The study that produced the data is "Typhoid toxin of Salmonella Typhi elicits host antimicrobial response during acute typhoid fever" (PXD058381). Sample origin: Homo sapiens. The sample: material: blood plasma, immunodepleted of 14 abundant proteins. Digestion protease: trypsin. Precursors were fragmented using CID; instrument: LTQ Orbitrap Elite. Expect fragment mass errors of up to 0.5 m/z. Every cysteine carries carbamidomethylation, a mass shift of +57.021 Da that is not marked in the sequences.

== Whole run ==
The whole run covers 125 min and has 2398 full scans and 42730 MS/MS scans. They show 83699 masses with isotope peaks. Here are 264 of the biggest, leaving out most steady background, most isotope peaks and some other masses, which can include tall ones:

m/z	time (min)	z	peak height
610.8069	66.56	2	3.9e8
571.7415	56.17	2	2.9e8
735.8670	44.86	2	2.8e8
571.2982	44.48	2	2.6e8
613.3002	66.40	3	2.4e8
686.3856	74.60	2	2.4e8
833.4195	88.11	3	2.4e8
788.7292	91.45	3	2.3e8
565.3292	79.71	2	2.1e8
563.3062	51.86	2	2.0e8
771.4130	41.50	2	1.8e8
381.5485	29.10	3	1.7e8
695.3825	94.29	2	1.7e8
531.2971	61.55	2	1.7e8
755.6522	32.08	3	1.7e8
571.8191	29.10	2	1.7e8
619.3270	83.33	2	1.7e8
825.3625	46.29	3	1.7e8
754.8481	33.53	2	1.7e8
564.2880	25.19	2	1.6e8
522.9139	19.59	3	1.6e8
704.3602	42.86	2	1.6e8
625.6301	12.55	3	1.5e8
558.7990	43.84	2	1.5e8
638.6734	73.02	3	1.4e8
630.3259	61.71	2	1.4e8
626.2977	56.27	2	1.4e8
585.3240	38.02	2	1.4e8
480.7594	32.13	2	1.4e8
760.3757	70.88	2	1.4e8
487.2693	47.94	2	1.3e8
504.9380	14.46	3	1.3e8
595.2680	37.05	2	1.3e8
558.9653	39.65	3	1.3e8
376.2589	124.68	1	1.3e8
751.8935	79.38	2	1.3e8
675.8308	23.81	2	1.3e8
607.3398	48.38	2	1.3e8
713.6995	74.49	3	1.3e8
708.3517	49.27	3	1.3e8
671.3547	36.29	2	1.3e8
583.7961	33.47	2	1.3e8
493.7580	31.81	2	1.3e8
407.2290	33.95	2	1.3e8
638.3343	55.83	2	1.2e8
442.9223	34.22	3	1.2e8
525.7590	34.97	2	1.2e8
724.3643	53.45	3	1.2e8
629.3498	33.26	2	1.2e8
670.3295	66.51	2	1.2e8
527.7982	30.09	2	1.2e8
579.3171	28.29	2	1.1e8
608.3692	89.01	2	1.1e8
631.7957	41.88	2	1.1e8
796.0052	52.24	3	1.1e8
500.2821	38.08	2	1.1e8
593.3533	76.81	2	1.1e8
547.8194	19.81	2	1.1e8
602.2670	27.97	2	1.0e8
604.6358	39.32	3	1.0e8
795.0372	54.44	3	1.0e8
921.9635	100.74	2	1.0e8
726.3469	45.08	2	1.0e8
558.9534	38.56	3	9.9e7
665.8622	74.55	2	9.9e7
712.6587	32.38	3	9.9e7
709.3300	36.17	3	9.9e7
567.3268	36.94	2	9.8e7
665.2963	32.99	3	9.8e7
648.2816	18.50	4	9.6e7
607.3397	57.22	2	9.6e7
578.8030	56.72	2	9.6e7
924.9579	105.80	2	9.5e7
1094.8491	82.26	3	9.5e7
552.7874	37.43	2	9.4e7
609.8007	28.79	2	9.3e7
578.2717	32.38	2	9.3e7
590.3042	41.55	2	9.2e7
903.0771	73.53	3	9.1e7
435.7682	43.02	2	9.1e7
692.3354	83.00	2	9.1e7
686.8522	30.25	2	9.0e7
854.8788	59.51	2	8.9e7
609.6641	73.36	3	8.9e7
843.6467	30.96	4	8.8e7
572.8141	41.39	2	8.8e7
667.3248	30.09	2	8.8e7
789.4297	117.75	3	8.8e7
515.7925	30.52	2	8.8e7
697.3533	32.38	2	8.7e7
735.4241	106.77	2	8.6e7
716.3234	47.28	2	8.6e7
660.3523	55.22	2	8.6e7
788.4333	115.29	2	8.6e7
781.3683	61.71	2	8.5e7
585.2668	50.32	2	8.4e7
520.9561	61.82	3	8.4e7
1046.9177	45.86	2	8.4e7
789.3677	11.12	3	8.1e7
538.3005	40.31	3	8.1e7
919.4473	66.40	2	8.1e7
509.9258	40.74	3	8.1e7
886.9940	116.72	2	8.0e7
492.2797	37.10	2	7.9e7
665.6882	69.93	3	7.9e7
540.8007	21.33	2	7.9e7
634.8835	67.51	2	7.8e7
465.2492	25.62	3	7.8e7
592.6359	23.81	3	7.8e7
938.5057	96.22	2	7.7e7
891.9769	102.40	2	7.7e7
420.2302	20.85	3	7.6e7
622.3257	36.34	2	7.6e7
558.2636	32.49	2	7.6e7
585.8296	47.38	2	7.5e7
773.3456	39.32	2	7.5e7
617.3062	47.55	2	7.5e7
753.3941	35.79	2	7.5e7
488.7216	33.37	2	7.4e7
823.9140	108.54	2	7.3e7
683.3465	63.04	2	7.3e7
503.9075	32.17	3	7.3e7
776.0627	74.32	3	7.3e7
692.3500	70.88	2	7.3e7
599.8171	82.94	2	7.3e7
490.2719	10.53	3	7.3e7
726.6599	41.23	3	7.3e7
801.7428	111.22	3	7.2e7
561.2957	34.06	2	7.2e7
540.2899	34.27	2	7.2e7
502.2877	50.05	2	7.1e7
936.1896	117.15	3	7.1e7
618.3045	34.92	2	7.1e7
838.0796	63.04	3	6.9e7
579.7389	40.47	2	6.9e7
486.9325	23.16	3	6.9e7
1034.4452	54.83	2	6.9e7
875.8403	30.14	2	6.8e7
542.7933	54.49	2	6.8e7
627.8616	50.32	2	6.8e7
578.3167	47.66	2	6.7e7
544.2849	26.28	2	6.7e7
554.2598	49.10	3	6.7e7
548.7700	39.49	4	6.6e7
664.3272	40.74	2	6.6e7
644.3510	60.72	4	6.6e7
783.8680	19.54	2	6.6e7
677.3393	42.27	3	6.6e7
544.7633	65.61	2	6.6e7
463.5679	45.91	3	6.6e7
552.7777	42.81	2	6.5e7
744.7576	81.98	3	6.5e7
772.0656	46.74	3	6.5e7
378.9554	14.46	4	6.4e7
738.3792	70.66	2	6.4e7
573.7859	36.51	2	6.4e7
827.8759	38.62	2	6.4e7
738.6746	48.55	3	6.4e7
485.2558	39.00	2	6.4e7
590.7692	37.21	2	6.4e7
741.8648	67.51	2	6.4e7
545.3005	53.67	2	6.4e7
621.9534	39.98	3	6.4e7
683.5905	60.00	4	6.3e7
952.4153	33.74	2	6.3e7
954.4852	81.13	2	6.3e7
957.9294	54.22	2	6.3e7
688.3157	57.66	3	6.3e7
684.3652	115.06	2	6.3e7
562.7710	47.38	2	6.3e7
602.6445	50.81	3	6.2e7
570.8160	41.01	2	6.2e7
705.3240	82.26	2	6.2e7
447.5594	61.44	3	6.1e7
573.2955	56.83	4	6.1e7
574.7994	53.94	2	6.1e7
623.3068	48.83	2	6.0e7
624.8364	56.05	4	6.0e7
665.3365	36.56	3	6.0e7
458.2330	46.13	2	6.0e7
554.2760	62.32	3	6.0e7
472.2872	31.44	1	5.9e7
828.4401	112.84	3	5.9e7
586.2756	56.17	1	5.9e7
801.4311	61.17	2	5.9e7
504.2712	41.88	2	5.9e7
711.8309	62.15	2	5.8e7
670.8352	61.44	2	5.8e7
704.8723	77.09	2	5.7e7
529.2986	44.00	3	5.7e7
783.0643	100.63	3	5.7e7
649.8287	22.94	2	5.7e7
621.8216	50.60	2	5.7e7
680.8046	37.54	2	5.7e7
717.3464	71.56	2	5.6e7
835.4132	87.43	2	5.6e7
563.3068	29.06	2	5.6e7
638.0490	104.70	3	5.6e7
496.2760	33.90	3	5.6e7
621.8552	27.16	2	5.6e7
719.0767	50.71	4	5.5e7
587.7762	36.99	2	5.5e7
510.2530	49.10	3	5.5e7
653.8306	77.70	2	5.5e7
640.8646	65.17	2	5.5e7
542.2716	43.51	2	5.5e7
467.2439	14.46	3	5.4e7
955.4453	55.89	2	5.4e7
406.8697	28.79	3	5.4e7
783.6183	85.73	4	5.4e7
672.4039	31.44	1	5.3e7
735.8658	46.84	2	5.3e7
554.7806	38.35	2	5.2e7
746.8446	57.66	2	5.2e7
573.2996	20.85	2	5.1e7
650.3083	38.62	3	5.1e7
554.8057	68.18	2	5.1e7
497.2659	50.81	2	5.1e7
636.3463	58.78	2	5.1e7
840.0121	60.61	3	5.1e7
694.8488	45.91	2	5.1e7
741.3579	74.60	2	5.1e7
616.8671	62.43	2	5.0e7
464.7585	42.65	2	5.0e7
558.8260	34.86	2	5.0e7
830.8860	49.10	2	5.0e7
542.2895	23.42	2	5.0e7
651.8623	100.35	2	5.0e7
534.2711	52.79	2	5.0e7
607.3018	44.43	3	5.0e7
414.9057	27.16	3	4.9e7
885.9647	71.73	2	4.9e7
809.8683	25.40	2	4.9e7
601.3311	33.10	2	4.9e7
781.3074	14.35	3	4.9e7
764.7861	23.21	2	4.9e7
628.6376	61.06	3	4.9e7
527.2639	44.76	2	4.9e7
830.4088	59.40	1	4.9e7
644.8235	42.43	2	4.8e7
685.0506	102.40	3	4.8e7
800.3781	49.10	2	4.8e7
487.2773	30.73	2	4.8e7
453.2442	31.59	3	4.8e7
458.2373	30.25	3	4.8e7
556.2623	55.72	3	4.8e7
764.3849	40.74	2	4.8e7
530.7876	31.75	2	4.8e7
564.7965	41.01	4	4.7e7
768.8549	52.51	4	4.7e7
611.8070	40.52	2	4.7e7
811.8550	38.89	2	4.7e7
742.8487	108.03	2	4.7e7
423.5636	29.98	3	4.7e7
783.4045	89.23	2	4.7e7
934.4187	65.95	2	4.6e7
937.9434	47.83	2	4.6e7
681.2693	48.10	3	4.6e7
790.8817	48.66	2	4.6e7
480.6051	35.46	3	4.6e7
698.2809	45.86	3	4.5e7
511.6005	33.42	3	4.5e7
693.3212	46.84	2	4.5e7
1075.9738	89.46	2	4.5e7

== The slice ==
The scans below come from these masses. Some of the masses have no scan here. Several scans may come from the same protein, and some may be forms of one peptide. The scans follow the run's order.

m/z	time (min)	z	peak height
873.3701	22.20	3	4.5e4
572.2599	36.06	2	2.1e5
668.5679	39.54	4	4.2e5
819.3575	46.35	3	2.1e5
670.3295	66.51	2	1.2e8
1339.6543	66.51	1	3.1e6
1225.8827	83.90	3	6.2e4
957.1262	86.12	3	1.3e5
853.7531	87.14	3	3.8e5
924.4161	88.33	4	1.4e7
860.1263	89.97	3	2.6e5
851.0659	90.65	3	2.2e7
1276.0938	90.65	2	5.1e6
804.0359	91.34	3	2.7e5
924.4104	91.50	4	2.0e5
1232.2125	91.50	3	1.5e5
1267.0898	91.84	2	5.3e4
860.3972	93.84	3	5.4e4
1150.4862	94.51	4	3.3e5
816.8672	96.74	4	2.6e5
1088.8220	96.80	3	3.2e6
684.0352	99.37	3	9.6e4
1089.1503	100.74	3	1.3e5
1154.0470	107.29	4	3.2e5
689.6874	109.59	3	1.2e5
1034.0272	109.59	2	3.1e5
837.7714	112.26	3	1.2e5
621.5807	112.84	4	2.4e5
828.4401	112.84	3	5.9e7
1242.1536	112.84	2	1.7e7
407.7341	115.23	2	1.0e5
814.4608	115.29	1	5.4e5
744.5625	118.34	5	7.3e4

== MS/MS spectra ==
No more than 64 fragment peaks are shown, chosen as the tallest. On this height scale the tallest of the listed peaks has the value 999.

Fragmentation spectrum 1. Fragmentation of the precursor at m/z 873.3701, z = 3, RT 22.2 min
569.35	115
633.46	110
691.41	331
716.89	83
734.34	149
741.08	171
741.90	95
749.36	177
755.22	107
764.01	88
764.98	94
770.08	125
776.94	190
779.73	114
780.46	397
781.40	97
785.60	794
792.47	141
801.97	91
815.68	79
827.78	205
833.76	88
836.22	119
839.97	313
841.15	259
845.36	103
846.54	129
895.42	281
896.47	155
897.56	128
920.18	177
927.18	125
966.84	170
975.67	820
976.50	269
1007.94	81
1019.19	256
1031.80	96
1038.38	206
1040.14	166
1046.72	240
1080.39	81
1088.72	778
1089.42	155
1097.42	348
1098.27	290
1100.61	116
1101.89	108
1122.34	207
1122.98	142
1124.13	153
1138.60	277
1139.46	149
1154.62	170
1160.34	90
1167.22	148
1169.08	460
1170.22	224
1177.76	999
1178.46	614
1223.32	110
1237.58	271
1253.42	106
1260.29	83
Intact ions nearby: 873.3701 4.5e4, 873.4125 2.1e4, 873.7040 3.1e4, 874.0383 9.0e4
Putative peptide: TYCS[+27.9949]EPEKVDKDNEDFQESNR
Chance of being right: 80%
Close rivals: [+27.9949]-TYCSEPEKVDKDNEDFQESNR (prob. 10%)
The doubt is over which residue is modified.
Source protein: Ceruloplasmin (CP, P00450)
Peak annotations (first sequence): 633.46 = y5 | 691.41 = y11++ | 741.08 = b12++ | 780.46 = y6 | 781.40 = y6 13C | 785.60 = y19+++ | 815.68 = b20+++ | 839.97 = y20+++ | 895.42 = b7 or y7 | 920.18 = b15++ | 927.18 = y15++ | 975.67 = y16++ | 1040.14 = y17++ | 1088.72 = y18-H2O++ | 1097.42 = y18++ | 1138.60 = y9 | 1139.46 = y9 13C | 1177.76 = y19++ | 1237.58 = b10

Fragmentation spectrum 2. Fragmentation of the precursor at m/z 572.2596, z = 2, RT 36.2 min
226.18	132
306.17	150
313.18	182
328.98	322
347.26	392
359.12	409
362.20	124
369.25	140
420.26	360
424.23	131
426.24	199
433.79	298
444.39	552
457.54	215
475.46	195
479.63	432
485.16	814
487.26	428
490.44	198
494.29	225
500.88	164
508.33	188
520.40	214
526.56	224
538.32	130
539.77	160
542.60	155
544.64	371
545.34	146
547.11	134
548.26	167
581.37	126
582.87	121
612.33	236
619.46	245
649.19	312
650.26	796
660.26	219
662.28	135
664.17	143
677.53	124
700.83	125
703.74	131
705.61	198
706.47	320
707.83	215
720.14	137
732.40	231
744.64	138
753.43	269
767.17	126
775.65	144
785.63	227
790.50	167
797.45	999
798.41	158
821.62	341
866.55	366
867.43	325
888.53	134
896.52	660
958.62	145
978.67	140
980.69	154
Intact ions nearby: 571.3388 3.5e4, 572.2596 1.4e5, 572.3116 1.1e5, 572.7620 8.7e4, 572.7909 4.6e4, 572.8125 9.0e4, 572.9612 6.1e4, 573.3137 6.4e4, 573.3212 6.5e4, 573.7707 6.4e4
Putative peptide: CSVFYGAPS[+27.9949]K
Chance of being right: 80%
Close rivals: CSVFYGAPSK[+27.9949] (prob. 5%)
The doubt is over which residue is modified.
Source protein: Complement C4-B (C4B, P0C0L5) (or a close relative)
Peak annotations (first sequence): 347.26 = b3 | 359.12 = y3 | 487.26 = y5 | 494.29 = b4 | 650.26 = y6 | 797.45 = y7 | 798.41 = y7 13C | 896.52 = y8

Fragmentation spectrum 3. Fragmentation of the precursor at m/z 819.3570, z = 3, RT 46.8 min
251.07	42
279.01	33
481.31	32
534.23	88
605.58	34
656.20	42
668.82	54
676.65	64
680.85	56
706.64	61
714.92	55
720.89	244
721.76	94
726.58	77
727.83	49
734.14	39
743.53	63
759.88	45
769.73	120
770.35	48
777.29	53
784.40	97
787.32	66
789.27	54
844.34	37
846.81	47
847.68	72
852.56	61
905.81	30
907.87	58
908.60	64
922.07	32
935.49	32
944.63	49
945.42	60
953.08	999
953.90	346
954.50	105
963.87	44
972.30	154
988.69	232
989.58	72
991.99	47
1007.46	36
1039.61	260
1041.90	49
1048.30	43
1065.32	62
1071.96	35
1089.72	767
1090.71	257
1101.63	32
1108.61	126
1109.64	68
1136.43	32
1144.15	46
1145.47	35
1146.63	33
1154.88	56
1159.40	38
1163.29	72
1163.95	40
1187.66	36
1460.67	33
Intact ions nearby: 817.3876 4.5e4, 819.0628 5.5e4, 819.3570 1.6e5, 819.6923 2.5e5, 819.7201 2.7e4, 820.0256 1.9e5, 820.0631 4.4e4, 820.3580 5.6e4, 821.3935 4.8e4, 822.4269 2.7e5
Putative peptide: MFTTAPDQVD[-18.0106]KEDEDFQESNK
Chance of being right: 10%
Close rivals: MFTTAPDQVDKED[-18.0106]EDFQESNK (prob. 10%); MFTTAPDQVDKEDED[-18.0106]FQESNK (prob. 5%); MFTTAPDQVDKEDEDFQES[-18.0106]NK (prob. 5%); something unlisted (prob. 70%)
The doubt is over which residue is modified.
Source protein: Ceruloplasmin (CP, P00450), if the peptide is right
Peak annotations (first sequence): 251.07 = a2 | 279.01 = b2 | 481.31 = b4 | 534.23 = b5-H2O | 720.89 = y19-H2O+++ | 769.73 = y20-H2O+++ | 846.81 = y14++ | 953.08 = y16++ | 988.69 = y17++ | 1089.72 = y19++ | 1163.29 = y20++ | 1460.67 = b13

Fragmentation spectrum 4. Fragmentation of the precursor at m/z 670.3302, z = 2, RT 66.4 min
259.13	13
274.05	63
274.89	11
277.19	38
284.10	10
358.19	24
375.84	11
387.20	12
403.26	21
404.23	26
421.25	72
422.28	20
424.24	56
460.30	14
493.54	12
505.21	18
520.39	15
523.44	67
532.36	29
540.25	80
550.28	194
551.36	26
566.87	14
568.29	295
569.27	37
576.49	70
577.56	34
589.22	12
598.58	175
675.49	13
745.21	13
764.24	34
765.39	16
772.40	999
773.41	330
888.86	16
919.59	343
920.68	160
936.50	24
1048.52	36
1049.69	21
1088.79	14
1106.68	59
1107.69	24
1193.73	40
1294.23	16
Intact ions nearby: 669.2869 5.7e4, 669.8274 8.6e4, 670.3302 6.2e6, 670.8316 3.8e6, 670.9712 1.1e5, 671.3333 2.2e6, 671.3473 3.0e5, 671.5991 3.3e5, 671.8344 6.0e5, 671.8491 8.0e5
Putative peptide: GSFEFPVGDAVSK
Chance of being right: 99%
Source protein: Complement C4-B (C4B, P0C0L5) (or a close relative)
Peak annotations: 274.05 = b3-H2O | 403.26 = b4-H2O | 404.23 = y4 | 421.25 = b4 | 422.28 = b4 13C | 540.25 = a5 | 550.28 = b5-H2O | 551.36 = b5-H2O 13C | 568.29 = b5 | 569.27 = b5 13C | 576.49 = y6 | 577.56 = y6 13C | 598.58 = y11++ | 764.24 = b7 | 765.39 = b7 13C | 772.40 = y8 | 773.41 = y8 13C | 919.59 = y9 | 920.68 = y9 13C | 936.50 = b9 | 1048.52 = y10 | 1049.69 = y10 13C | 1106.68 = b11 | 1107.69 = b11 13C | 1193.73 = b12

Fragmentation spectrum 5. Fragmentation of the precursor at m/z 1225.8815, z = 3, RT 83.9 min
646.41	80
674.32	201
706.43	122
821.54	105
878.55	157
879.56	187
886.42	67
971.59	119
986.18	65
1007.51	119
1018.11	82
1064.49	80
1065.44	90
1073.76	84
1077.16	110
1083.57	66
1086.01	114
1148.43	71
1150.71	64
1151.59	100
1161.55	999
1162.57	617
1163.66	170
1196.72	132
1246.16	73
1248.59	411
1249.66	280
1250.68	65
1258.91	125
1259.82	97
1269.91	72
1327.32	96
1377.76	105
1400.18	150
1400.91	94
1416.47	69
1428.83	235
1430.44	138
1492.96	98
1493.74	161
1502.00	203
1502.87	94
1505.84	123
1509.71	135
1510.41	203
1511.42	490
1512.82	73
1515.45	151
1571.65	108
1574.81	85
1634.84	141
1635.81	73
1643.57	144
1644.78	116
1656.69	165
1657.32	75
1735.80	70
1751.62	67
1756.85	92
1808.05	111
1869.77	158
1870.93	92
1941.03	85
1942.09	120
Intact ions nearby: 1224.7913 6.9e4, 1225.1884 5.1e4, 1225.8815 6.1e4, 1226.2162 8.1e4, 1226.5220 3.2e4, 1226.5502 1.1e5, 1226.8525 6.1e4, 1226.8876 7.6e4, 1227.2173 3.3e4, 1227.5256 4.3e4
Putative peptide: AD[-18.0106]DKVYPGEQYTYMLLATEEQSPGEGDGNCVTR
Chance of being right: 40%
Close rivals: ADD[-18.0106]KVYPGEQYTYMLLATEEQSPGEGDGNCVTR (prob. 40%); ADDKVYPGEQYT[-18.0106]YMLLATEEQSPGEGDGNCVTR (prob. 5%); something unlisted (prob. 15%)
The doubt is over which residue is modified.
Source protein: Ceruloplasmin (CP, P00450)
Peak annotations (first sequence): 646.41 = a6 | 674.32 = b6 | 706.43 = y6 | 821.54 = y7 | 878.55 = y8 | 1007.51 = y9 | 1064.49 = y10 | 1073.76 = y20-H2O++ | 1077.16 = b19-H2O++ | 1086.01 = b19++ | 1150.71 = b20++ | 1161.55 = y11 | 1162.57 = y11 13C | 1248.59 = y12 or b11 | 1492.96 = y27-H2O++ | 1502.00 = y27++ | 1505.84 = y14 or b28-NH3++ | 1512.82 = b13 | 1571.65 = b29++ | 1634.84 = y15 | 1635.81 = y15 13C | 1643.57 = b14 | 1735.80 = y16 | 1751.62 = b32++ | 1756.85 = b15 | 1869.77 = b16 | 1870.93 = b16 13C | 1941.03 = b17 | 1942.09 = b17 13C

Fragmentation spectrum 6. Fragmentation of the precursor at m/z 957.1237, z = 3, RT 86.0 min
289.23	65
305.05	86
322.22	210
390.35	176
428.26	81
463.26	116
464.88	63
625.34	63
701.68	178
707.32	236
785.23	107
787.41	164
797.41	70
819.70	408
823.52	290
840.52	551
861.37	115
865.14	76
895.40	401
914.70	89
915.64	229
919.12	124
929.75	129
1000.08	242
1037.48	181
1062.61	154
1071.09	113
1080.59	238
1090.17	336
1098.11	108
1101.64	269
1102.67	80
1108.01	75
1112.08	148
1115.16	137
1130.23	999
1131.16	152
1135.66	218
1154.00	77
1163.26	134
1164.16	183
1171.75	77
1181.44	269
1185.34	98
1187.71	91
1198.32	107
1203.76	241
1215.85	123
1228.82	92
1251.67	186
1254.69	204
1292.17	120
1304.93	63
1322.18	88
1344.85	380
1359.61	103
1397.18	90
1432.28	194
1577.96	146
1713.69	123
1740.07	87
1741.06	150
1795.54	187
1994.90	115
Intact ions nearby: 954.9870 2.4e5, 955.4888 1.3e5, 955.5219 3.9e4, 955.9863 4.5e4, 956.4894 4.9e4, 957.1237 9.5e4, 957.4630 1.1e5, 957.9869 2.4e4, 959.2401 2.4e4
Putative peptide: WYLFGM[+15.9949]GNEVDVHAAFFHGQALTNK selected as M+1
Chance of being right: 25%
Close rivals: WYLFGM[+15.9949]GNEVDVHAAFFHGQ[+0.9840]ALTNK (prob. 5%); WYLFGM[+15.9949]GN[+0.9840]EVDVHAAFFHGQALTNK (prob. 5%); something unlisted (prob. 65%)
Source protein: Ceruloplasmin (CP, P00450), if the peptide is right
Peak annotations (first sequence): 322.22 = a2 | 463.26 = b3 | 819.70 = y15-H2O++ | 840.52 = y23+++ | 1098.11 = b19++ | 1101.64 = y20++ | 1130.23 = y21++ | 1203.76 = y22++

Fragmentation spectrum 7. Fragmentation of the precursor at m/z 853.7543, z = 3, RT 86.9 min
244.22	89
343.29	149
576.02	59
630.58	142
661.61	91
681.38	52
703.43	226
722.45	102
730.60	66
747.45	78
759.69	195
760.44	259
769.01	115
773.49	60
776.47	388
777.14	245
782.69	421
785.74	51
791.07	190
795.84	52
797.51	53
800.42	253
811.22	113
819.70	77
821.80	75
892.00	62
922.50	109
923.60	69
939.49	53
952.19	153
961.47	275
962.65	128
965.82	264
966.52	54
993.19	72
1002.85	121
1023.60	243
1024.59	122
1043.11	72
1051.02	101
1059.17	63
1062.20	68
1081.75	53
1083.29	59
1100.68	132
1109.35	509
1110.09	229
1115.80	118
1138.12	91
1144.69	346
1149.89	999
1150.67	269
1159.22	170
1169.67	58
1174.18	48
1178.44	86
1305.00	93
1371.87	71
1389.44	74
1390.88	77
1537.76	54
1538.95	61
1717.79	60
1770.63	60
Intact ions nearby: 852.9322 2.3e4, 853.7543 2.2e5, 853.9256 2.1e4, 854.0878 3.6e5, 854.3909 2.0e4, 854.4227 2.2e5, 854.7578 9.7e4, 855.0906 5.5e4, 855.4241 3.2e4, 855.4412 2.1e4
Putative peptide: [+27.9949]-SVPPSASHVAPTETFTYEWTVPK
Chance of being right: 60%
Close rivals: SVPPS[+27.9949]ASHVAPTETFTYEWTVPK (prob. 10%); SVPPSAS[+27.9949]HVAPTETFTYEWTVPK (prob. 10%); S[+27.9949]VPPSASHVAPTETFTYEWTVPK (prob. 5%)
The doubt is over which residue is modified.
Source protein: Ceruloplasmin (CP, P00450)
Peak annotations (first sequence): 244.22 = y2 | 343.29 = y3 | 630.58 = y5 | 769.01 = b15++ | 773.49 = b8-H2O | 776.47 = y21-H2O+++ | 782.69 = y21+++ | 819.70 = b16++ | 892.00 = b17-H2O++ | 922.50 = y7 | 923.60 = y7 13C | 961.47 = b10 | 962.65 = b10 13C | 965.82 = b18++ | 1023.60 = y8 | 1024.59 = y8 13C | 1109.35 = b20++ | 1115.80 = y20-H2O++ | 1149.89 = b21-H2O++

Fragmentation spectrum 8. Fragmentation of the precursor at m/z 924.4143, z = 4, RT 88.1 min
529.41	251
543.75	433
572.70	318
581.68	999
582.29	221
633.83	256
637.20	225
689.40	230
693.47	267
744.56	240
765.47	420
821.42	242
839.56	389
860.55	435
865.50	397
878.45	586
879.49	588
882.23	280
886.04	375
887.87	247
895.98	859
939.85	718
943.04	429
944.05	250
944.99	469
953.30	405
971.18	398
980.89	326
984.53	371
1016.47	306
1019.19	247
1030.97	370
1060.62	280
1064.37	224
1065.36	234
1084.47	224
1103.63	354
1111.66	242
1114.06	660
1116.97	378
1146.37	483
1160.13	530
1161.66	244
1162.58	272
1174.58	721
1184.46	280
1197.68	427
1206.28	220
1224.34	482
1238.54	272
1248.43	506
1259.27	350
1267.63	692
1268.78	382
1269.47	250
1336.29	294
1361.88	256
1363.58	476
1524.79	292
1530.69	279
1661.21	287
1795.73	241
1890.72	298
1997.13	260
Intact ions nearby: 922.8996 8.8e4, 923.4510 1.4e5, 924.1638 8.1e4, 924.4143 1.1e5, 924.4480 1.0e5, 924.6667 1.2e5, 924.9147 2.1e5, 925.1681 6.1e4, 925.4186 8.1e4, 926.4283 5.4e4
Putative peptide: ADDKVYPGEQYTYMLLATEEQSPGEGDGNCVTR selected as M+1
Chance of being right: 80%
Close rivals: something unlisted (prob. 20%)
Source protein: Ceruloplasmin (CP, P00450), if the peptide is right
Peak annotations: 529.41 = b5 | 633.83 = b11++ | 821.42 = y7 | 878.45 = y8 | 887.87 = b15++ | 971.18 = b17-H2O++ | 1030.97 = b18++ | 1064.37 = y10 | 1103.63 = b10 | 1161.66 = y11 | 1238.54 = a11 | 1248.43 = y12 | 1530.69 = b13

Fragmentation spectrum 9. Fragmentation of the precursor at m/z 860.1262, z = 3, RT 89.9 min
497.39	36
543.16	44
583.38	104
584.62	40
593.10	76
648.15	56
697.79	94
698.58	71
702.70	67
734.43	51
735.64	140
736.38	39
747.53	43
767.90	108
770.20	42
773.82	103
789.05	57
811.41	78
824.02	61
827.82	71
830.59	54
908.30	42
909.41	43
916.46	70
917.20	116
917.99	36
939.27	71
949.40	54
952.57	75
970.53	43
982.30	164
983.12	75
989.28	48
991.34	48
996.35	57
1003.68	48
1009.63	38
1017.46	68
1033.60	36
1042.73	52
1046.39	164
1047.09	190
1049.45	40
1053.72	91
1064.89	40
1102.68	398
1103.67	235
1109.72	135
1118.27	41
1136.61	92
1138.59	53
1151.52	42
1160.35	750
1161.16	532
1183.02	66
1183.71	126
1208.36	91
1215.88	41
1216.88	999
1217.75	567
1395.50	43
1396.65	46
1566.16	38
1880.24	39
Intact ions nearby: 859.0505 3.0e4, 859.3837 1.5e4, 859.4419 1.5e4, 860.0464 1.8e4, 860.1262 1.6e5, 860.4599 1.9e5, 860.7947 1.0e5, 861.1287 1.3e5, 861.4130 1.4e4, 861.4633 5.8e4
Putative peptide: ITPGKPYILTVPGHLDEMQLDIQ
Chance of being right: 99%
Source protein: Complement C4-B (C4B, P0C0L5) (or a close relative)
Peak annotations: 497.39 = b5 | 583.38 = b11-H2O++ | 697.79 = b19+++ | 735.64 = b20+++ | 747.53 = y6 | 767.90 = b21-H2O+++ | 773.82 = b21+++ | 916.46 = b17++ | 982.30 = b18++ | 991.34 = y8 | 1046.39 = b19++ | 1102.68 = b20++ | 1160.35 = b21++ | 1183.71 = b11 | 1216.88 = b22++ | 1395.50 = y12 | 1396.65 = y12 13C

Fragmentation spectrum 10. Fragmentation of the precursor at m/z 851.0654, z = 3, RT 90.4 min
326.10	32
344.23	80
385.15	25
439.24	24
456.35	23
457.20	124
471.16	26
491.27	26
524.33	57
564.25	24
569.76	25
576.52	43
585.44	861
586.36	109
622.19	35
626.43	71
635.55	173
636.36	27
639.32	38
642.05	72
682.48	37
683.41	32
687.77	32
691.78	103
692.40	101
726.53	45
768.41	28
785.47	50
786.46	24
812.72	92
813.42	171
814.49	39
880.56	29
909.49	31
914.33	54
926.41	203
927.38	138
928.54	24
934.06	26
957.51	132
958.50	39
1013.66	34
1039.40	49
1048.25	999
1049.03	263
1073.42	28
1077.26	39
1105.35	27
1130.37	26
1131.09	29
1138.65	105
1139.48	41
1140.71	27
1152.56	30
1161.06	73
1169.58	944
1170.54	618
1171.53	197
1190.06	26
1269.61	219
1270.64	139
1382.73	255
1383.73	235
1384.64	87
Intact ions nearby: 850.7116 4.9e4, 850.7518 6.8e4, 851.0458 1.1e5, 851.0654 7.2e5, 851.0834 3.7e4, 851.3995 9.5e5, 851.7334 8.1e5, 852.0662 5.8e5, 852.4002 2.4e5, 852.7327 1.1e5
Putative peptide: TLEIPGNSDPNMIPDGDFNSYVR
Chance of being right: 99%
Source protein: Complement C4-B (C4B, P0C0L5) (or a close relative)
Peak annotations: 344.23 = b3 | 439.24 = b4-H2O | 457.20 = b4 | 524.33 = y4 | 585.44 = y10++ | 626.43 = b12-H2O++ | 635.55 = b12++ | 642.05 = y11++ | 691.78 = b13++ | 768.41 = y6-NH3 | 785.47 = y6 | 786.46 = y6 13C | 812.72 = y14++ | 909.49 = b9-H2O | 957.51 = y8 | 958.50 = y8 13C | 1048.25 = y19++ | 1138.65 = b11 | 1152.56 = y10-NH3 | 1169.58 = y10 | 1170.54 = y10 13C | 1269.61 = b12 | 1270.64 = b12 13C | 1382.73 = b13 | 1383.73 = b13 13C

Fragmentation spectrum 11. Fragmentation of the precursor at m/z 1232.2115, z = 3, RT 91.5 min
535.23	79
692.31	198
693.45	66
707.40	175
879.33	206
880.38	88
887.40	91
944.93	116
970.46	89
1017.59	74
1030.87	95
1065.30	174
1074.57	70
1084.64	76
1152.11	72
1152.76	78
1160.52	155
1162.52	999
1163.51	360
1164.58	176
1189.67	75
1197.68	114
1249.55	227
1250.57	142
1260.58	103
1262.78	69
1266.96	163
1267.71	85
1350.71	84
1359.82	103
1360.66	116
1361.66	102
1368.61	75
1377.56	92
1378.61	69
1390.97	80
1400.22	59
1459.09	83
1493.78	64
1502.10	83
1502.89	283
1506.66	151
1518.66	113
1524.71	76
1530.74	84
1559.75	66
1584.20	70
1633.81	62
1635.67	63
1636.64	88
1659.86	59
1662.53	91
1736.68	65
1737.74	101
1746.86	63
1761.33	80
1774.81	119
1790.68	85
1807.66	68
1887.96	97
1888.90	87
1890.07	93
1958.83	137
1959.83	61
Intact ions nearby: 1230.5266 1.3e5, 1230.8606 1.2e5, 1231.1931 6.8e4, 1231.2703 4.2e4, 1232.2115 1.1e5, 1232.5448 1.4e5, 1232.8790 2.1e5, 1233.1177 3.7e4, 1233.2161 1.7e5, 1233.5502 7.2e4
Putative peptide: ADDKVYPGEQYTYMLLATEEQSPGEGDGN[+0.9840]CVTR
Chance of being right: 90%
Source protein: Ceruloplasmin (CP, P00450)
Peak annotations: 535.23 = y4 | 692.31 = b6 | 693.45 = b6 13C | 707.40 = y6 | 879.33 = y8 | 880.38 = y8 13C | 944.93 = b16++ | 1017.59 = y19++ | 1030.87 = b18++ | 1162.52 = y11 | 1163.51 = y11 13C | 1249.55 = y12 | 1250.57 = y12 13C | 1266.96 = b22++ | 1350.71 = b12-NH3 | 1360.66 = y24++ | 1377.56 = y13 | 1378.61 = y13 13C | 1502.10 = y27++ | 1506.66 = y14 | 1530.74 = b13 | 1635.67 = y15 | 1736.68 = y16 | 1746.86 = a15 | 1774.81 = b15 | 1807.66 = y17 | 1887.96 = b16 | 1888.90 = b16 13C | 1958.83 = b17 | 1959.83 = b17 13C

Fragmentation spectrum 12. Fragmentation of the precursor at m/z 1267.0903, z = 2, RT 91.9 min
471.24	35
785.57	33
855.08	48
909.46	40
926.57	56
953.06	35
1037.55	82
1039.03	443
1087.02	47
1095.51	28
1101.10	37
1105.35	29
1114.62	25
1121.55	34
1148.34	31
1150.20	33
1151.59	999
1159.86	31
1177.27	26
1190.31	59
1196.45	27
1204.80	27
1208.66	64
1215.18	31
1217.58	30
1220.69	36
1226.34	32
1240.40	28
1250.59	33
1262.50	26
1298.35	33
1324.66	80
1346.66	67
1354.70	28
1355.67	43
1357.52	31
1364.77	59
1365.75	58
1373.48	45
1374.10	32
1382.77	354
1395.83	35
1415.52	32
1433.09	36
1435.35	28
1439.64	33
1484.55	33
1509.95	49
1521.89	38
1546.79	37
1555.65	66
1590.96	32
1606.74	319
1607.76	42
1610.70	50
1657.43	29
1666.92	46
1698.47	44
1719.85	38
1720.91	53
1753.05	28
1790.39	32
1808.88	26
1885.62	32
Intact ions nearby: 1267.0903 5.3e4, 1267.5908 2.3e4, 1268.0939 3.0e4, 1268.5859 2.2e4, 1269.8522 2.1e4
Putative peptide: TLEIPGNSDPNMIPDGD[-18.0106]FNSYVR
Chance of being right: 20%
Close rivals: TLEIPGNSDPNMIPD[-18.0106]GDFNSYVR (prob. 20%); something unlisted (prob. 60%)
The doubt is over which residue is modified.
Source protein: Complement C4-B (C4B, P0C0L5) (or a close relative), if the peptide is right
Peak annotations (first sequence): 785.57 = y6 | 909.46 = b9-H2O | 1037.55 = y9-NH3 | 1039.03 = y19++ | 1121.55 = b11-NH3 | 1151.59 = y10 | 1354.70 = a13 | 1364.77 = b13-H2O | 1382.77 = b13 | 1395.83 = y12 | 1509.95 = y13 | 1606.74 = y14 | 1607.76 = y14 13C | 1720.91 = a17 | 1808.88 = y16

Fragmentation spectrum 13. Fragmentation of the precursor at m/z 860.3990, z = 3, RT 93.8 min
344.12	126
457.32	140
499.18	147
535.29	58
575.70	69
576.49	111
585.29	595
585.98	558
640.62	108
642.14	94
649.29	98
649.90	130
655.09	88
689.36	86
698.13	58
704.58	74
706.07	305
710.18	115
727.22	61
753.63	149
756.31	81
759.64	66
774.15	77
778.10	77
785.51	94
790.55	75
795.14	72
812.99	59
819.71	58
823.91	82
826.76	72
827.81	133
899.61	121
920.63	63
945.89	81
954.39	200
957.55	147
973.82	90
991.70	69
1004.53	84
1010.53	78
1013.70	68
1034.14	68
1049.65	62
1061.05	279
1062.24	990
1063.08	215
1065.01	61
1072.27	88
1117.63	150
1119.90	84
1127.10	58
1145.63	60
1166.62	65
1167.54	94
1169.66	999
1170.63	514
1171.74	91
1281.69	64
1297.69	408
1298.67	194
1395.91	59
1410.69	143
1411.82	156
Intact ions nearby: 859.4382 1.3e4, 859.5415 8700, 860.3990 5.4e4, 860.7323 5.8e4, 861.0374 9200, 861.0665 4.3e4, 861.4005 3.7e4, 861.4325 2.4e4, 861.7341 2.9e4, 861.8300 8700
Putative peptide: TLEIPGNS[+27.9949]DPNMIPDGDFNSYVR
Chance of being right: 25%
Close rivals: [+27.9949]-TLEIPGNSDPNMIPDGDFNSYVR (prob. 5%); something unlisted (prob. 70%)
The doubt is over which residue is modified.
Source protein: Complement C4-B (C4B, P0C0L5) (or a close relative), if the peptide is right
Peak annotations (first sequence): 344.12 = b3 | 457.32 = b4 | 585.29 = y10++ | 640.62 = b12-H2O++ | 642.14 = y11++ | 649.29 = b12++ | 706.07 = b13++ | 785.51 = y6 | 812.99 = y14++ | 957.55 = y8 | 1004.53 = y18-H2O++ | 1013.70 = y18++ | 1062.24 = y19++ | 1072.27 = b20++ | 1166.62 = b11 | 1169.66 = y10 | 1170.63 = y10 13C | 1297.69 = b12 | 1298.67 = b12 13C | 1410.69 = b13 | 1411.82 = b13 13C

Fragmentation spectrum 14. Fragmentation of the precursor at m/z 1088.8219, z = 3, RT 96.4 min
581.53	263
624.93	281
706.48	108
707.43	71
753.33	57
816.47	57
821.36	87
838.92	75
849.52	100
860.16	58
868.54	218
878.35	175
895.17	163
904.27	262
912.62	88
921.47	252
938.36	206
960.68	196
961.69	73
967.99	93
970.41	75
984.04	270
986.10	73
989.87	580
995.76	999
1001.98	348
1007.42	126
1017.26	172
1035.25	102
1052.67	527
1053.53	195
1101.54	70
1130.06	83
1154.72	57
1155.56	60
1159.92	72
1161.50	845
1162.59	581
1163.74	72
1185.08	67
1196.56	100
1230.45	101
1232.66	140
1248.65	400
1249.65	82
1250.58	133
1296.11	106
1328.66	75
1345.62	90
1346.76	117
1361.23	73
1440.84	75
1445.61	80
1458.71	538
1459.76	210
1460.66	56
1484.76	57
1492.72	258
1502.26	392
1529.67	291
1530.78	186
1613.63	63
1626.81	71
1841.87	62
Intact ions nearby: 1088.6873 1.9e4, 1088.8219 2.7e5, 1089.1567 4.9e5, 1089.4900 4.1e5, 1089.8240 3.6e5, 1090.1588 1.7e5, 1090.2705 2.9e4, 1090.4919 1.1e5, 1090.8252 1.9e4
Putative peptide: VYPGEQYTYMLLATEEQSPGEGDGNCVTR
Chance of being right: 99%
Source protein: Ceruloplasmin (CP, P00450)
Peak annotations: 581.53 = y11++ | 624.93 = y12++ | 706.48 = y6 | 753.33 = y14++ | 821.36 = y7 | 868.54 = y16++ | 878.35 = y8 | 904.27 = y17++ | 921.47 = b8-NH3 | 938.36 = b8 | 960.68 = y18++ | 1007.42 = y9 | 1017.26 = y19++ | 1052.67 = b18++ | 1101.54 = b9 | 1161.50 = y11 | 1162.59 = y11 13C | 1185.08 = b21-H2O++ | 1230.45 = y12-H2O | 1232.66 = b10 | 1248.65 = y12 | 1249.65 = y12 13C | 1296.11 = y23++ | 1328.66 = b11-NH3 | 1345.62 = b11 | 1445.61 = b26++ | 1458.71 = b12 | 1459.76 = b12 13C | 1492.72 = y27-H2O++ | 1529.67 = b13 | 1530.78 = b13 13C

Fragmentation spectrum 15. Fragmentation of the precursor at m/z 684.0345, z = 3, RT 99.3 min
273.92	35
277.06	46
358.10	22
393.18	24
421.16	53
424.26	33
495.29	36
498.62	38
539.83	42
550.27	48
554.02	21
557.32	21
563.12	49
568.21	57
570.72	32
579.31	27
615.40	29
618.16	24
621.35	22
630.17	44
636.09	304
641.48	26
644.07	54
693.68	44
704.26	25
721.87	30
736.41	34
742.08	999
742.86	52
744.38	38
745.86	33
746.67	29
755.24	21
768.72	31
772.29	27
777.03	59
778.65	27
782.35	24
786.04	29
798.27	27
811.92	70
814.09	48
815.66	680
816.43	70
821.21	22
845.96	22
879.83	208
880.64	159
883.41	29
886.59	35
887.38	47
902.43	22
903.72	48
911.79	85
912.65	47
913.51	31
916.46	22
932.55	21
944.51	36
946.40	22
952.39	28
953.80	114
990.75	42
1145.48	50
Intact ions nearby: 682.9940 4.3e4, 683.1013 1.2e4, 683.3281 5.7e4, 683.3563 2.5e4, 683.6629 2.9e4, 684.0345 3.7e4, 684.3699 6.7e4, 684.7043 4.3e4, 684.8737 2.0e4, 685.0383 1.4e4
Relative to scan 4, this peptide measures about 710.44 Da heavier. The peaks in common include that scan's b4 and b5. Shifted by that mass, divided by the ion's charge: scan 4's y11++ to 953.80 (y17++ here).
Putative peptide: GSFEFPVGDAVSKVLQIEK
Chance of being right: 98%
Source protein: Complement C4-B (C4B, P0C0L5) (or a close relative)
Peak annotations: 421.16 = b4 | 568.21 = b5 | 615.40 = y11++ | 636.09 = y17+++ | 742.08 = y14++ | 815.66 = y15++ | 879.83 = y16++ | 953.80 = y17++

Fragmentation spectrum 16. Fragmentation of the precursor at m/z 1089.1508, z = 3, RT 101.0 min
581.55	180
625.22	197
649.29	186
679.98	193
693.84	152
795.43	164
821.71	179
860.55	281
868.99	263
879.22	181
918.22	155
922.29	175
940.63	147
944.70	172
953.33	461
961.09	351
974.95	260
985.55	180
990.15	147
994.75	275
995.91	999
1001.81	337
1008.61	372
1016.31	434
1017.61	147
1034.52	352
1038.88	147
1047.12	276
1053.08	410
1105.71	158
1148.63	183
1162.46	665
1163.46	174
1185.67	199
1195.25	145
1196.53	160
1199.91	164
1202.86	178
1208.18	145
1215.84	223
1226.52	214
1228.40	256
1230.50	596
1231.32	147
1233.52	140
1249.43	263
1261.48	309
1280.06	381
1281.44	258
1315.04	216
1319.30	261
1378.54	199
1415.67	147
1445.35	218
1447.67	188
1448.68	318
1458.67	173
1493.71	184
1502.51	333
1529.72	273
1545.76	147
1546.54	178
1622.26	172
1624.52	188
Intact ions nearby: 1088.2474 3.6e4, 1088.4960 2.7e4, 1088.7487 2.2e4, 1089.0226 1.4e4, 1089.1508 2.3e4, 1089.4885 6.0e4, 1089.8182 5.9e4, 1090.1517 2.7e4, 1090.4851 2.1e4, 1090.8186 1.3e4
Putative peptide: VYPGEQYTYMLLATEEQSPGEGDGN[+0.9840]CVTR
Chance of being right: 40%
Close rivals: something unlisted (prob. 60%)
Source protein: Ceruloplasmin (CP, P00450), if the peptide is right
Peak annotations: 625.22 = y12++ | 868.99 = y16++ | 879.22 = y8 | 961.09 = y18++ | 1017.61 = y19++ | 1162.46 = y11 | 1163.46 = y11 13C | 1249.43 = y12 | 1280.06 = b23++ | 1458.67 = b12 | 1502.51 = y27++ | 1529.72 = b13 | 1546.54 = b28++

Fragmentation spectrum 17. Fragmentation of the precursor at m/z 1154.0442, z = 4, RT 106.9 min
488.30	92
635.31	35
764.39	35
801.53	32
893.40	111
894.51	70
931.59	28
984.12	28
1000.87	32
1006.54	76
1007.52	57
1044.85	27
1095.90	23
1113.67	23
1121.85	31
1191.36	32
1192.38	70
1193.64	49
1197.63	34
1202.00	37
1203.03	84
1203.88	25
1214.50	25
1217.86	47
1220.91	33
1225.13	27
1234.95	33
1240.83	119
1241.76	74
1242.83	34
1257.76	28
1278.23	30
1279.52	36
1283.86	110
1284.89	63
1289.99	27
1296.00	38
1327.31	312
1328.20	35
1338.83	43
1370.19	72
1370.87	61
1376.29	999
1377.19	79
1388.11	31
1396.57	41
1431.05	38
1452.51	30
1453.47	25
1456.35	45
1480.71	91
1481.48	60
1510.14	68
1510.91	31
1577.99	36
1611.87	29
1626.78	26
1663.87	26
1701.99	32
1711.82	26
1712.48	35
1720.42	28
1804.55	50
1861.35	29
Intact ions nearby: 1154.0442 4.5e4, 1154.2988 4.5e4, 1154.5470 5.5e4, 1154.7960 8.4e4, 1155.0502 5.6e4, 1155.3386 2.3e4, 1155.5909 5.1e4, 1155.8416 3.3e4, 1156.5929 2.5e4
Putative peptide: LEPGKEYLIMGLDGATYDLEGHPQYLLDSN[+0.9840]SWIEEM[+15.9949]PSER
Chance of being right: 30%
Close rivals: LEPGKEYLIMGLDGATYDLEGHPQ[+0.9840]YLLDSNSWIEEM[+15.9949]PSER (prob. 30%); LEPGKEYLIMGLDGATYDLEGHPQYLLDSNSWIEEM[+15.9949]PSER selected as M+1 (prob. 20%); something unlisted (prob. 20%)
Source protein: Complement C4-B (C4B, P0C0L5) (or a close relative), if the peptide is right
Peak annotations (first sequence): 488.30 = y4 | 635.31 = y5 | 764.39 = y6 | 893.40 = y7 | 894.51 = y7 13C | 984.12 = b18++ | 1006.54 = y8 | 1007.52 = y8 13C | 1203.03 = y20++ | 1240.83 = b33+++ | 1279.52 = y10 | 1283.86 = b34+++ | 1327.31 = b35+++ | 1376.29 = b36+++ | 1480.71 = b39+++ | 1577.99 = y27++ | 1720.42 = y30++ | 1804.55 = b32++

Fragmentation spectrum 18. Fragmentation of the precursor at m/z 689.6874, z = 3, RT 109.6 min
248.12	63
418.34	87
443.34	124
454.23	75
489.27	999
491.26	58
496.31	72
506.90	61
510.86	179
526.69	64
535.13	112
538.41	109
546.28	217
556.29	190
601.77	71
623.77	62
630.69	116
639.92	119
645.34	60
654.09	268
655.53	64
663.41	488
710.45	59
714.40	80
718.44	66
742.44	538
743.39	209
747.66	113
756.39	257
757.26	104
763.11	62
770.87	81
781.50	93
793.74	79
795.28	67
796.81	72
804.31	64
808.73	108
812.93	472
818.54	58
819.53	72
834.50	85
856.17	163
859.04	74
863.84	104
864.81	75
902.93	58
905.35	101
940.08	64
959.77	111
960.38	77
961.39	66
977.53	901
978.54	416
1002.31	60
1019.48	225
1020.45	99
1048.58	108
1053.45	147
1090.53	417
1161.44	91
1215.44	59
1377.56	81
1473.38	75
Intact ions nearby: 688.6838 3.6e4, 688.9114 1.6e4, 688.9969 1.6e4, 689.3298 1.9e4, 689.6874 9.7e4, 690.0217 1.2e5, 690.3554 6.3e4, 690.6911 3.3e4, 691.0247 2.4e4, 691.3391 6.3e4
Putative peptide: AEEIIWNYAPSGIDIFTK
Chance of being right: 99%
Source protein: Ceruloplasmin (CP, P00450)
Peak annotations: 248.12 = y2 | 443.34 = b4 | 489.27 = y9++ | 491.26 = y4-NH3 | 556.29 = b5 | 663.41 = y12++ | 718.44 = y6-H2O | 742.44 = b6 | 743.39 = b6 13C | 756.39 = y13++ | 812.93 = y14++ | 977.53 = y9 | 978.54 = y9 13C | 1019.48 = b8 | 1020.45 = b8 13C | 1048.58 = y10 | 1090.53 = b9

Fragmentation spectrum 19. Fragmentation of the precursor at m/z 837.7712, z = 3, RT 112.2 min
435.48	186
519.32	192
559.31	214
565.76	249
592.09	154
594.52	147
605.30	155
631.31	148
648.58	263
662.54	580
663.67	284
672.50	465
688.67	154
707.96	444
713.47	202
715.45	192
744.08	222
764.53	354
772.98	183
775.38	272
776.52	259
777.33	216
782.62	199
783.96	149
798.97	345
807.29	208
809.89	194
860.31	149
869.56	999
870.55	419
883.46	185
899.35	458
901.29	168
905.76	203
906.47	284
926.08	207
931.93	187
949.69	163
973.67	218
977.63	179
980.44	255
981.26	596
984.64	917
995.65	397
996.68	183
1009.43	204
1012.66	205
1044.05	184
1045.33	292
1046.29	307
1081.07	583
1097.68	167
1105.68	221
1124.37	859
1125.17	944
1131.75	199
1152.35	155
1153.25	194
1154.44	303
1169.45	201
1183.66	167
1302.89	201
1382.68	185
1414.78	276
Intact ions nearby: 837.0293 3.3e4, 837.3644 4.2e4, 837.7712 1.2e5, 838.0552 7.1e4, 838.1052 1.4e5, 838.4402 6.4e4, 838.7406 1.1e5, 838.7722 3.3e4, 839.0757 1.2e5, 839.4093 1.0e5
Putative peptide: VTASDPLDTLGSEGALS[+27.9949]PGGVASLLR
Chance of being right: 40%
Close rivals: something unlisted (prob. 60%)
Source protein: Complement C4-B (C4B, P0C0L5) (or a close relative), if the peptide is right
Peak annotations: 435.48 = y9++ | 559.31 = y5 | 672.50 = b14++ | 707.96 = b15++ | 715.45 = y7 | 764.53 = b16++ | 869.56 = y9 | 899.35 = b19++ | 984.64 = y10 | 995.65 = b10-H2O | 996.68 = b10-H2O 13C | 1012.66 = b22++ | 1097.68 = y11 | 1169.45 = b25++ | 1414.78 = b15

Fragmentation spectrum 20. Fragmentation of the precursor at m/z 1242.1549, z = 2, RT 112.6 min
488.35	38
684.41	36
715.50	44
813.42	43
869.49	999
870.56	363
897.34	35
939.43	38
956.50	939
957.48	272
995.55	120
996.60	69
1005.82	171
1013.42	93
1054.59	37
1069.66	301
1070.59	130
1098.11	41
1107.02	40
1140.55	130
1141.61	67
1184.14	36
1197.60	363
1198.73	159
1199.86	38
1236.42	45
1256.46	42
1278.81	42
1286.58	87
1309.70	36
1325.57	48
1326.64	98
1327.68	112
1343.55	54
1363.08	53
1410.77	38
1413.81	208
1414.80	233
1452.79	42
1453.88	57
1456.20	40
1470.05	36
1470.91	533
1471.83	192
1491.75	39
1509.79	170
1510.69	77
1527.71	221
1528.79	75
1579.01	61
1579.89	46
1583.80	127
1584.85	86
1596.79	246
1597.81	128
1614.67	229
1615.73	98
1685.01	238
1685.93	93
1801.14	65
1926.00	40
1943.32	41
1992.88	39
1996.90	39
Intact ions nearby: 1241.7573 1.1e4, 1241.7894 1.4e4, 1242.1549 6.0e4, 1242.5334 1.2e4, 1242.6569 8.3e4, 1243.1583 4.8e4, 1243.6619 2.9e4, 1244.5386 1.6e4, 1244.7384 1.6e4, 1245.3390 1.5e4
Putative peptide: VTASDPLDTLGSEGALSPGGVASLLR
Chance of being right: 99%
Source protein: Complement C4-B (C4B, P0C0L5) (or a close relative)
Peak annotations: 488.35 = y4 | 684.41 = b7 | 715.50 = y7 | 869.49 = y9 | 870.56 = y9 13C | 939.43 = y10-NH3 | 956.50 = y10 | 957.48 = y10 13C | 995.55 = b10-H2O | 996.60 = b10-H2O 13C | 1005.82 = y21++ | 1013.42 = b10 | 1069.66 = y11 | 1140.55 = y12 | 1141.61 = y12 13C | 1197.60 = y13 | 1198.73 = y13 13C | 1286.58 = b13 | 1309.70 = y14-NH3 | 1325.57 = b14-H2O | 1326.64 = y14 | 1343.55 = b14 | 1413.81 = y15 | 1414.80 = b15 | 1452.79 = y16-H2O | 1453.88 = y16-NH3 | 1470.91 = y16 | 1471.83 = y16 13C | 1509.79 = b16-H2O | 1510.69 = b16-H2O 13C | 1527.71 = b16 | 1528.79 = b16 13C | 1583.80 = y17 | 1584.85 = y17 13C | 1596.79 = b17-H2O | 1597.81 = b17-H2O 13C | 1614.67 = b17 | 1615.73 = b17 13C | 1685.01 = y18 | 1685.93 = y18 13C | 1992.88 = y21-NH3

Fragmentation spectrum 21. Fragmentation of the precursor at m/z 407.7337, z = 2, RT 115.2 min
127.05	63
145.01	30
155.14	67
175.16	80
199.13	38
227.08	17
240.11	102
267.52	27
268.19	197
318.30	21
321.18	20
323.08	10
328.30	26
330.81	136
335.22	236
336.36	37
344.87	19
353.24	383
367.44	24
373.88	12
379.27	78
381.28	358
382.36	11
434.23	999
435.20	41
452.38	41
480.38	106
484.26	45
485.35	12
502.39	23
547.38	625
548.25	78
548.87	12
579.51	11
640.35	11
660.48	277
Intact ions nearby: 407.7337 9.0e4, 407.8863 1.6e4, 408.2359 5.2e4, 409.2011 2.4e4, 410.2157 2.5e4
Putative peptide: GPLIVCR
Chance of being right: 99%
Source protein: Ceruloplasmin (CP, P00450) (or a close relative)
Peak annotations: 127.05 = a2 | 155.14 = b2 | 175.16 = y1 | 240.11 = a3 | 268.19 = b3 | 318.30 = y2-NH3 | 330.81 = y5++ | 335.22 = y2 | 379.27 = y6++ | 381.28 = b4 | 382.36 = b4 13C | 434.23 = y3 | 435.20 = y3 13C | 452.38 = a5 | 480.38 = b5 | 547.38 = y4 | 548.25 = y4 13C | 660.48 = y5

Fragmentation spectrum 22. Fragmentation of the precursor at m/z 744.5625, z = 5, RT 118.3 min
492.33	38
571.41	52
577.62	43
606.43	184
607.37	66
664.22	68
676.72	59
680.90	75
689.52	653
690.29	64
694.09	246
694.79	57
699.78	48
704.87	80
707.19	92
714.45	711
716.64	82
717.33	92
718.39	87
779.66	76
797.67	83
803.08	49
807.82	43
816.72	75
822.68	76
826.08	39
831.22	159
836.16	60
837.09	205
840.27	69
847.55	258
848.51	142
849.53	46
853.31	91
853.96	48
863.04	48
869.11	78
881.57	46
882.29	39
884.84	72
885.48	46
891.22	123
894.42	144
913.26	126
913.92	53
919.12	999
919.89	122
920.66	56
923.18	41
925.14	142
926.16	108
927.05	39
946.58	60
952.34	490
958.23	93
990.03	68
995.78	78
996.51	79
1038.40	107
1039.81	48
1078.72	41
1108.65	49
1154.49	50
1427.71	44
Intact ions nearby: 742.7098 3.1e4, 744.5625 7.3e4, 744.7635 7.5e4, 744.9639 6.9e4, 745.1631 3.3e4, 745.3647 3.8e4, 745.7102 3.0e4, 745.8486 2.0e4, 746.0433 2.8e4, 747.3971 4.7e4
Putative peptide: TPGIWLLHCHVTDHIHAGMETTYTVLQNEDTK selected as M+1
Chance of being right: 30%
Close rivals: something unlisted (prob. 70%)
Source protein: Ceruloplasmin (CP, P00450), if the peptide is right
Peak annotations: 492.33 = y4 | 606.43 = y5 | 607.37 = y5 13C | 707.19 = y12++ | 717.33 = y6-NH3 | 837.09 = y14++ or b22+++ | 847.55 = y7 | 848.51 = y7 13C | 891.22 = b15++ or b23+++ | 925.14 = b24+++ | 946.58 = y8 | 958.23 = b25+++ | 1038.40 = b27+++ | 1078.72 = b9

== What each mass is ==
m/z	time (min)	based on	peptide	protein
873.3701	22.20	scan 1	TYCS[+27.9949]EPEKVDKDNEDFQESNR (site uncertain)	CP
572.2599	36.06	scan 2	CSVFYGAPS[+27.9949]K (site uncertain)	C4B (or a close relative)
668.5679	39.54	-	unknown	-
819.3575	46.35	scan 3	MFTTAPDQVD[-18.0106]KEDEDFQESNK (only a guess)	CP, if the peptide is right
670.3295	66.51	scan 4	GSFEFPVGDAVSK	C4B (or a close relative)
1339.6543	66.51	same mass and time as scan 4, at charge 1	GSFEFPVGDAVSK	C4B (or a close relative)
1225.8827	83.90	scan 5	AD[-18.0106]DKVYPGEQYTYMLLATEEQSPGEGDGNCVTR (site uncertain)	CP
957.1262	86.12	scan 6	WYLFGM[+15.9949]GNEVDVHAAFFHGQALTNK selected as M+1 (only a guess)	CP, if the peptide is right
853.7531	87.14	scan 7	[+27.9949]-SVPPSASHVAPTETFTYEWTVPK (site uncertain)	CP
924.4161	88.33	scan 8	ADDKVYPGEQYTYMLLATEEQSPGEGDGNCVTR selected as M+1 (uncertain)	CP, if the peptide is right
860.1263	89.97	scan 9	ITPGKPYILTVPGHLDEMQLDIQ	C4B (or a close relative)
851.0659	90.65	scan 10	TLEIPGNSDPNMIPDGDFNSYVR	C4B (or a close relative)
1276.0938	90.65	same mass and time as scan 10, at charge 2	TLEIPGNSDPNMIPDGDFNSYVR	C4B (or a close relative)
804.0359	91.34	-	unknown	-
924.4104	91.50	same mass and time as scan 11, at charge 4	ADDKVYPGEQYTYMLLATEEQSPGEGDGN[+0.9840]CVTR	CP
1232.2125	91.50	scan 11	ADDKVYPGEQYTYMLLATEEQSPGEGDGN[+0.9840]CVTR	CP
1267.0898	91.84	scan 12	TLEIPGNSDPNMIPDGD[-18.0106]FNSYVR (only a guess)	C4B (or a close relative), if the peptide is right
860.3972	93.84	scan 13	TLEIPGNS[+27.9949]DPNMIPDGDFNSYVR (only a guess)	C4B (or a close relative), if the peptide is right
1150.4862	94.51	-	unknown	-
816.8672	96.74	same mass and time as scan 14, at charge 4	VYPGEQYTYMLLATEEQSPGEGDGNCVTR	CP
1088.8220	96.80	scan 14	VYPGEQYTYMLLATEEQSPGEGDGNCVTR	CP
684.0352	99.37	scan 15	GSFEFPVGDAVSKVLQIEK	C4B (or a close relative)
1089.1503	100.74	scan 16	VYPGEQYTYMLLATEEQSPGEGDGN[+0.9840]CVTR (only a guess)	CP, if the peptide is right
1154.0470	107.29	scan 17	LEPGKEYLIMGLDGATYDLEGHPQYLLDSN[+0.9840]SWIEEM[+15.9949]PSER (only a guess)	C4B (or a close relative), if the peptide is right
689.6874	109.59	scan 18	AEEIIWNYAPSGIDIFTK	CP
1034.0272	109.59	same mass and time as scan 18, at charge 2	AEEIIWNYAPSGIDIFTK	CP
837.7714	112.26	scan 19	VTASDPLDTLGSEGALS[+27.9949]PGGVASLLR (only a guess)	C4B (or a close relative), if the peptide is right
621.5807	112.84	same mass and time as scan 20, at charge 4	VTASDPLDTLGSEGALSPGGVASLLR	C4B (or a close relative)
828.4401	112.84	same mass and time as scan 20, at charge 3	VTASDPLDTLGSEGALSPGGVASLLR	C4B (or a close relative)
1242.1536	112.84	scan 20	VTASDPLDTLGSEGALSPGGVASLLR	C4B (or a close relative)
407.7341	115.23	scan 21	GPLIVCR	CP (or a close relative)
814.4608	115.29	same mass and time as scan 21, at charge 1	GPLIVCR	CP (or a close relative)
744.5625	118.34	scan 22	TPGIWLLHCHVTDHIHAGMETTYTVLQNEDTK selected as M+1 (only a guess)	CP, if the peptide is right

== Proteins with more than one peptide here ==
- Scans 1, 5, 7, 11, 14, 18 and 21: 6 peptides of Ceruloplasmin (CP, P00450). These scans cover residues 145-177, 238-258, 378-395, 501-523 and 895-901 of its 1065 residues. 1 of the peptides could also come from a close relative. Scans 3, 6, 8, 16 and 22 may belong here too.
- Scans 2, 4, 9, 10, 15 and 20: 6 peptides of Complement C4-B (C4B, P0C0L5). These scans cover residues 245-267, 917-935, 957-1005 and 1566-1575 of its 1744 residues. Each could also come from a close relative. Scans 12, 13, 17 and 19 may belong here too.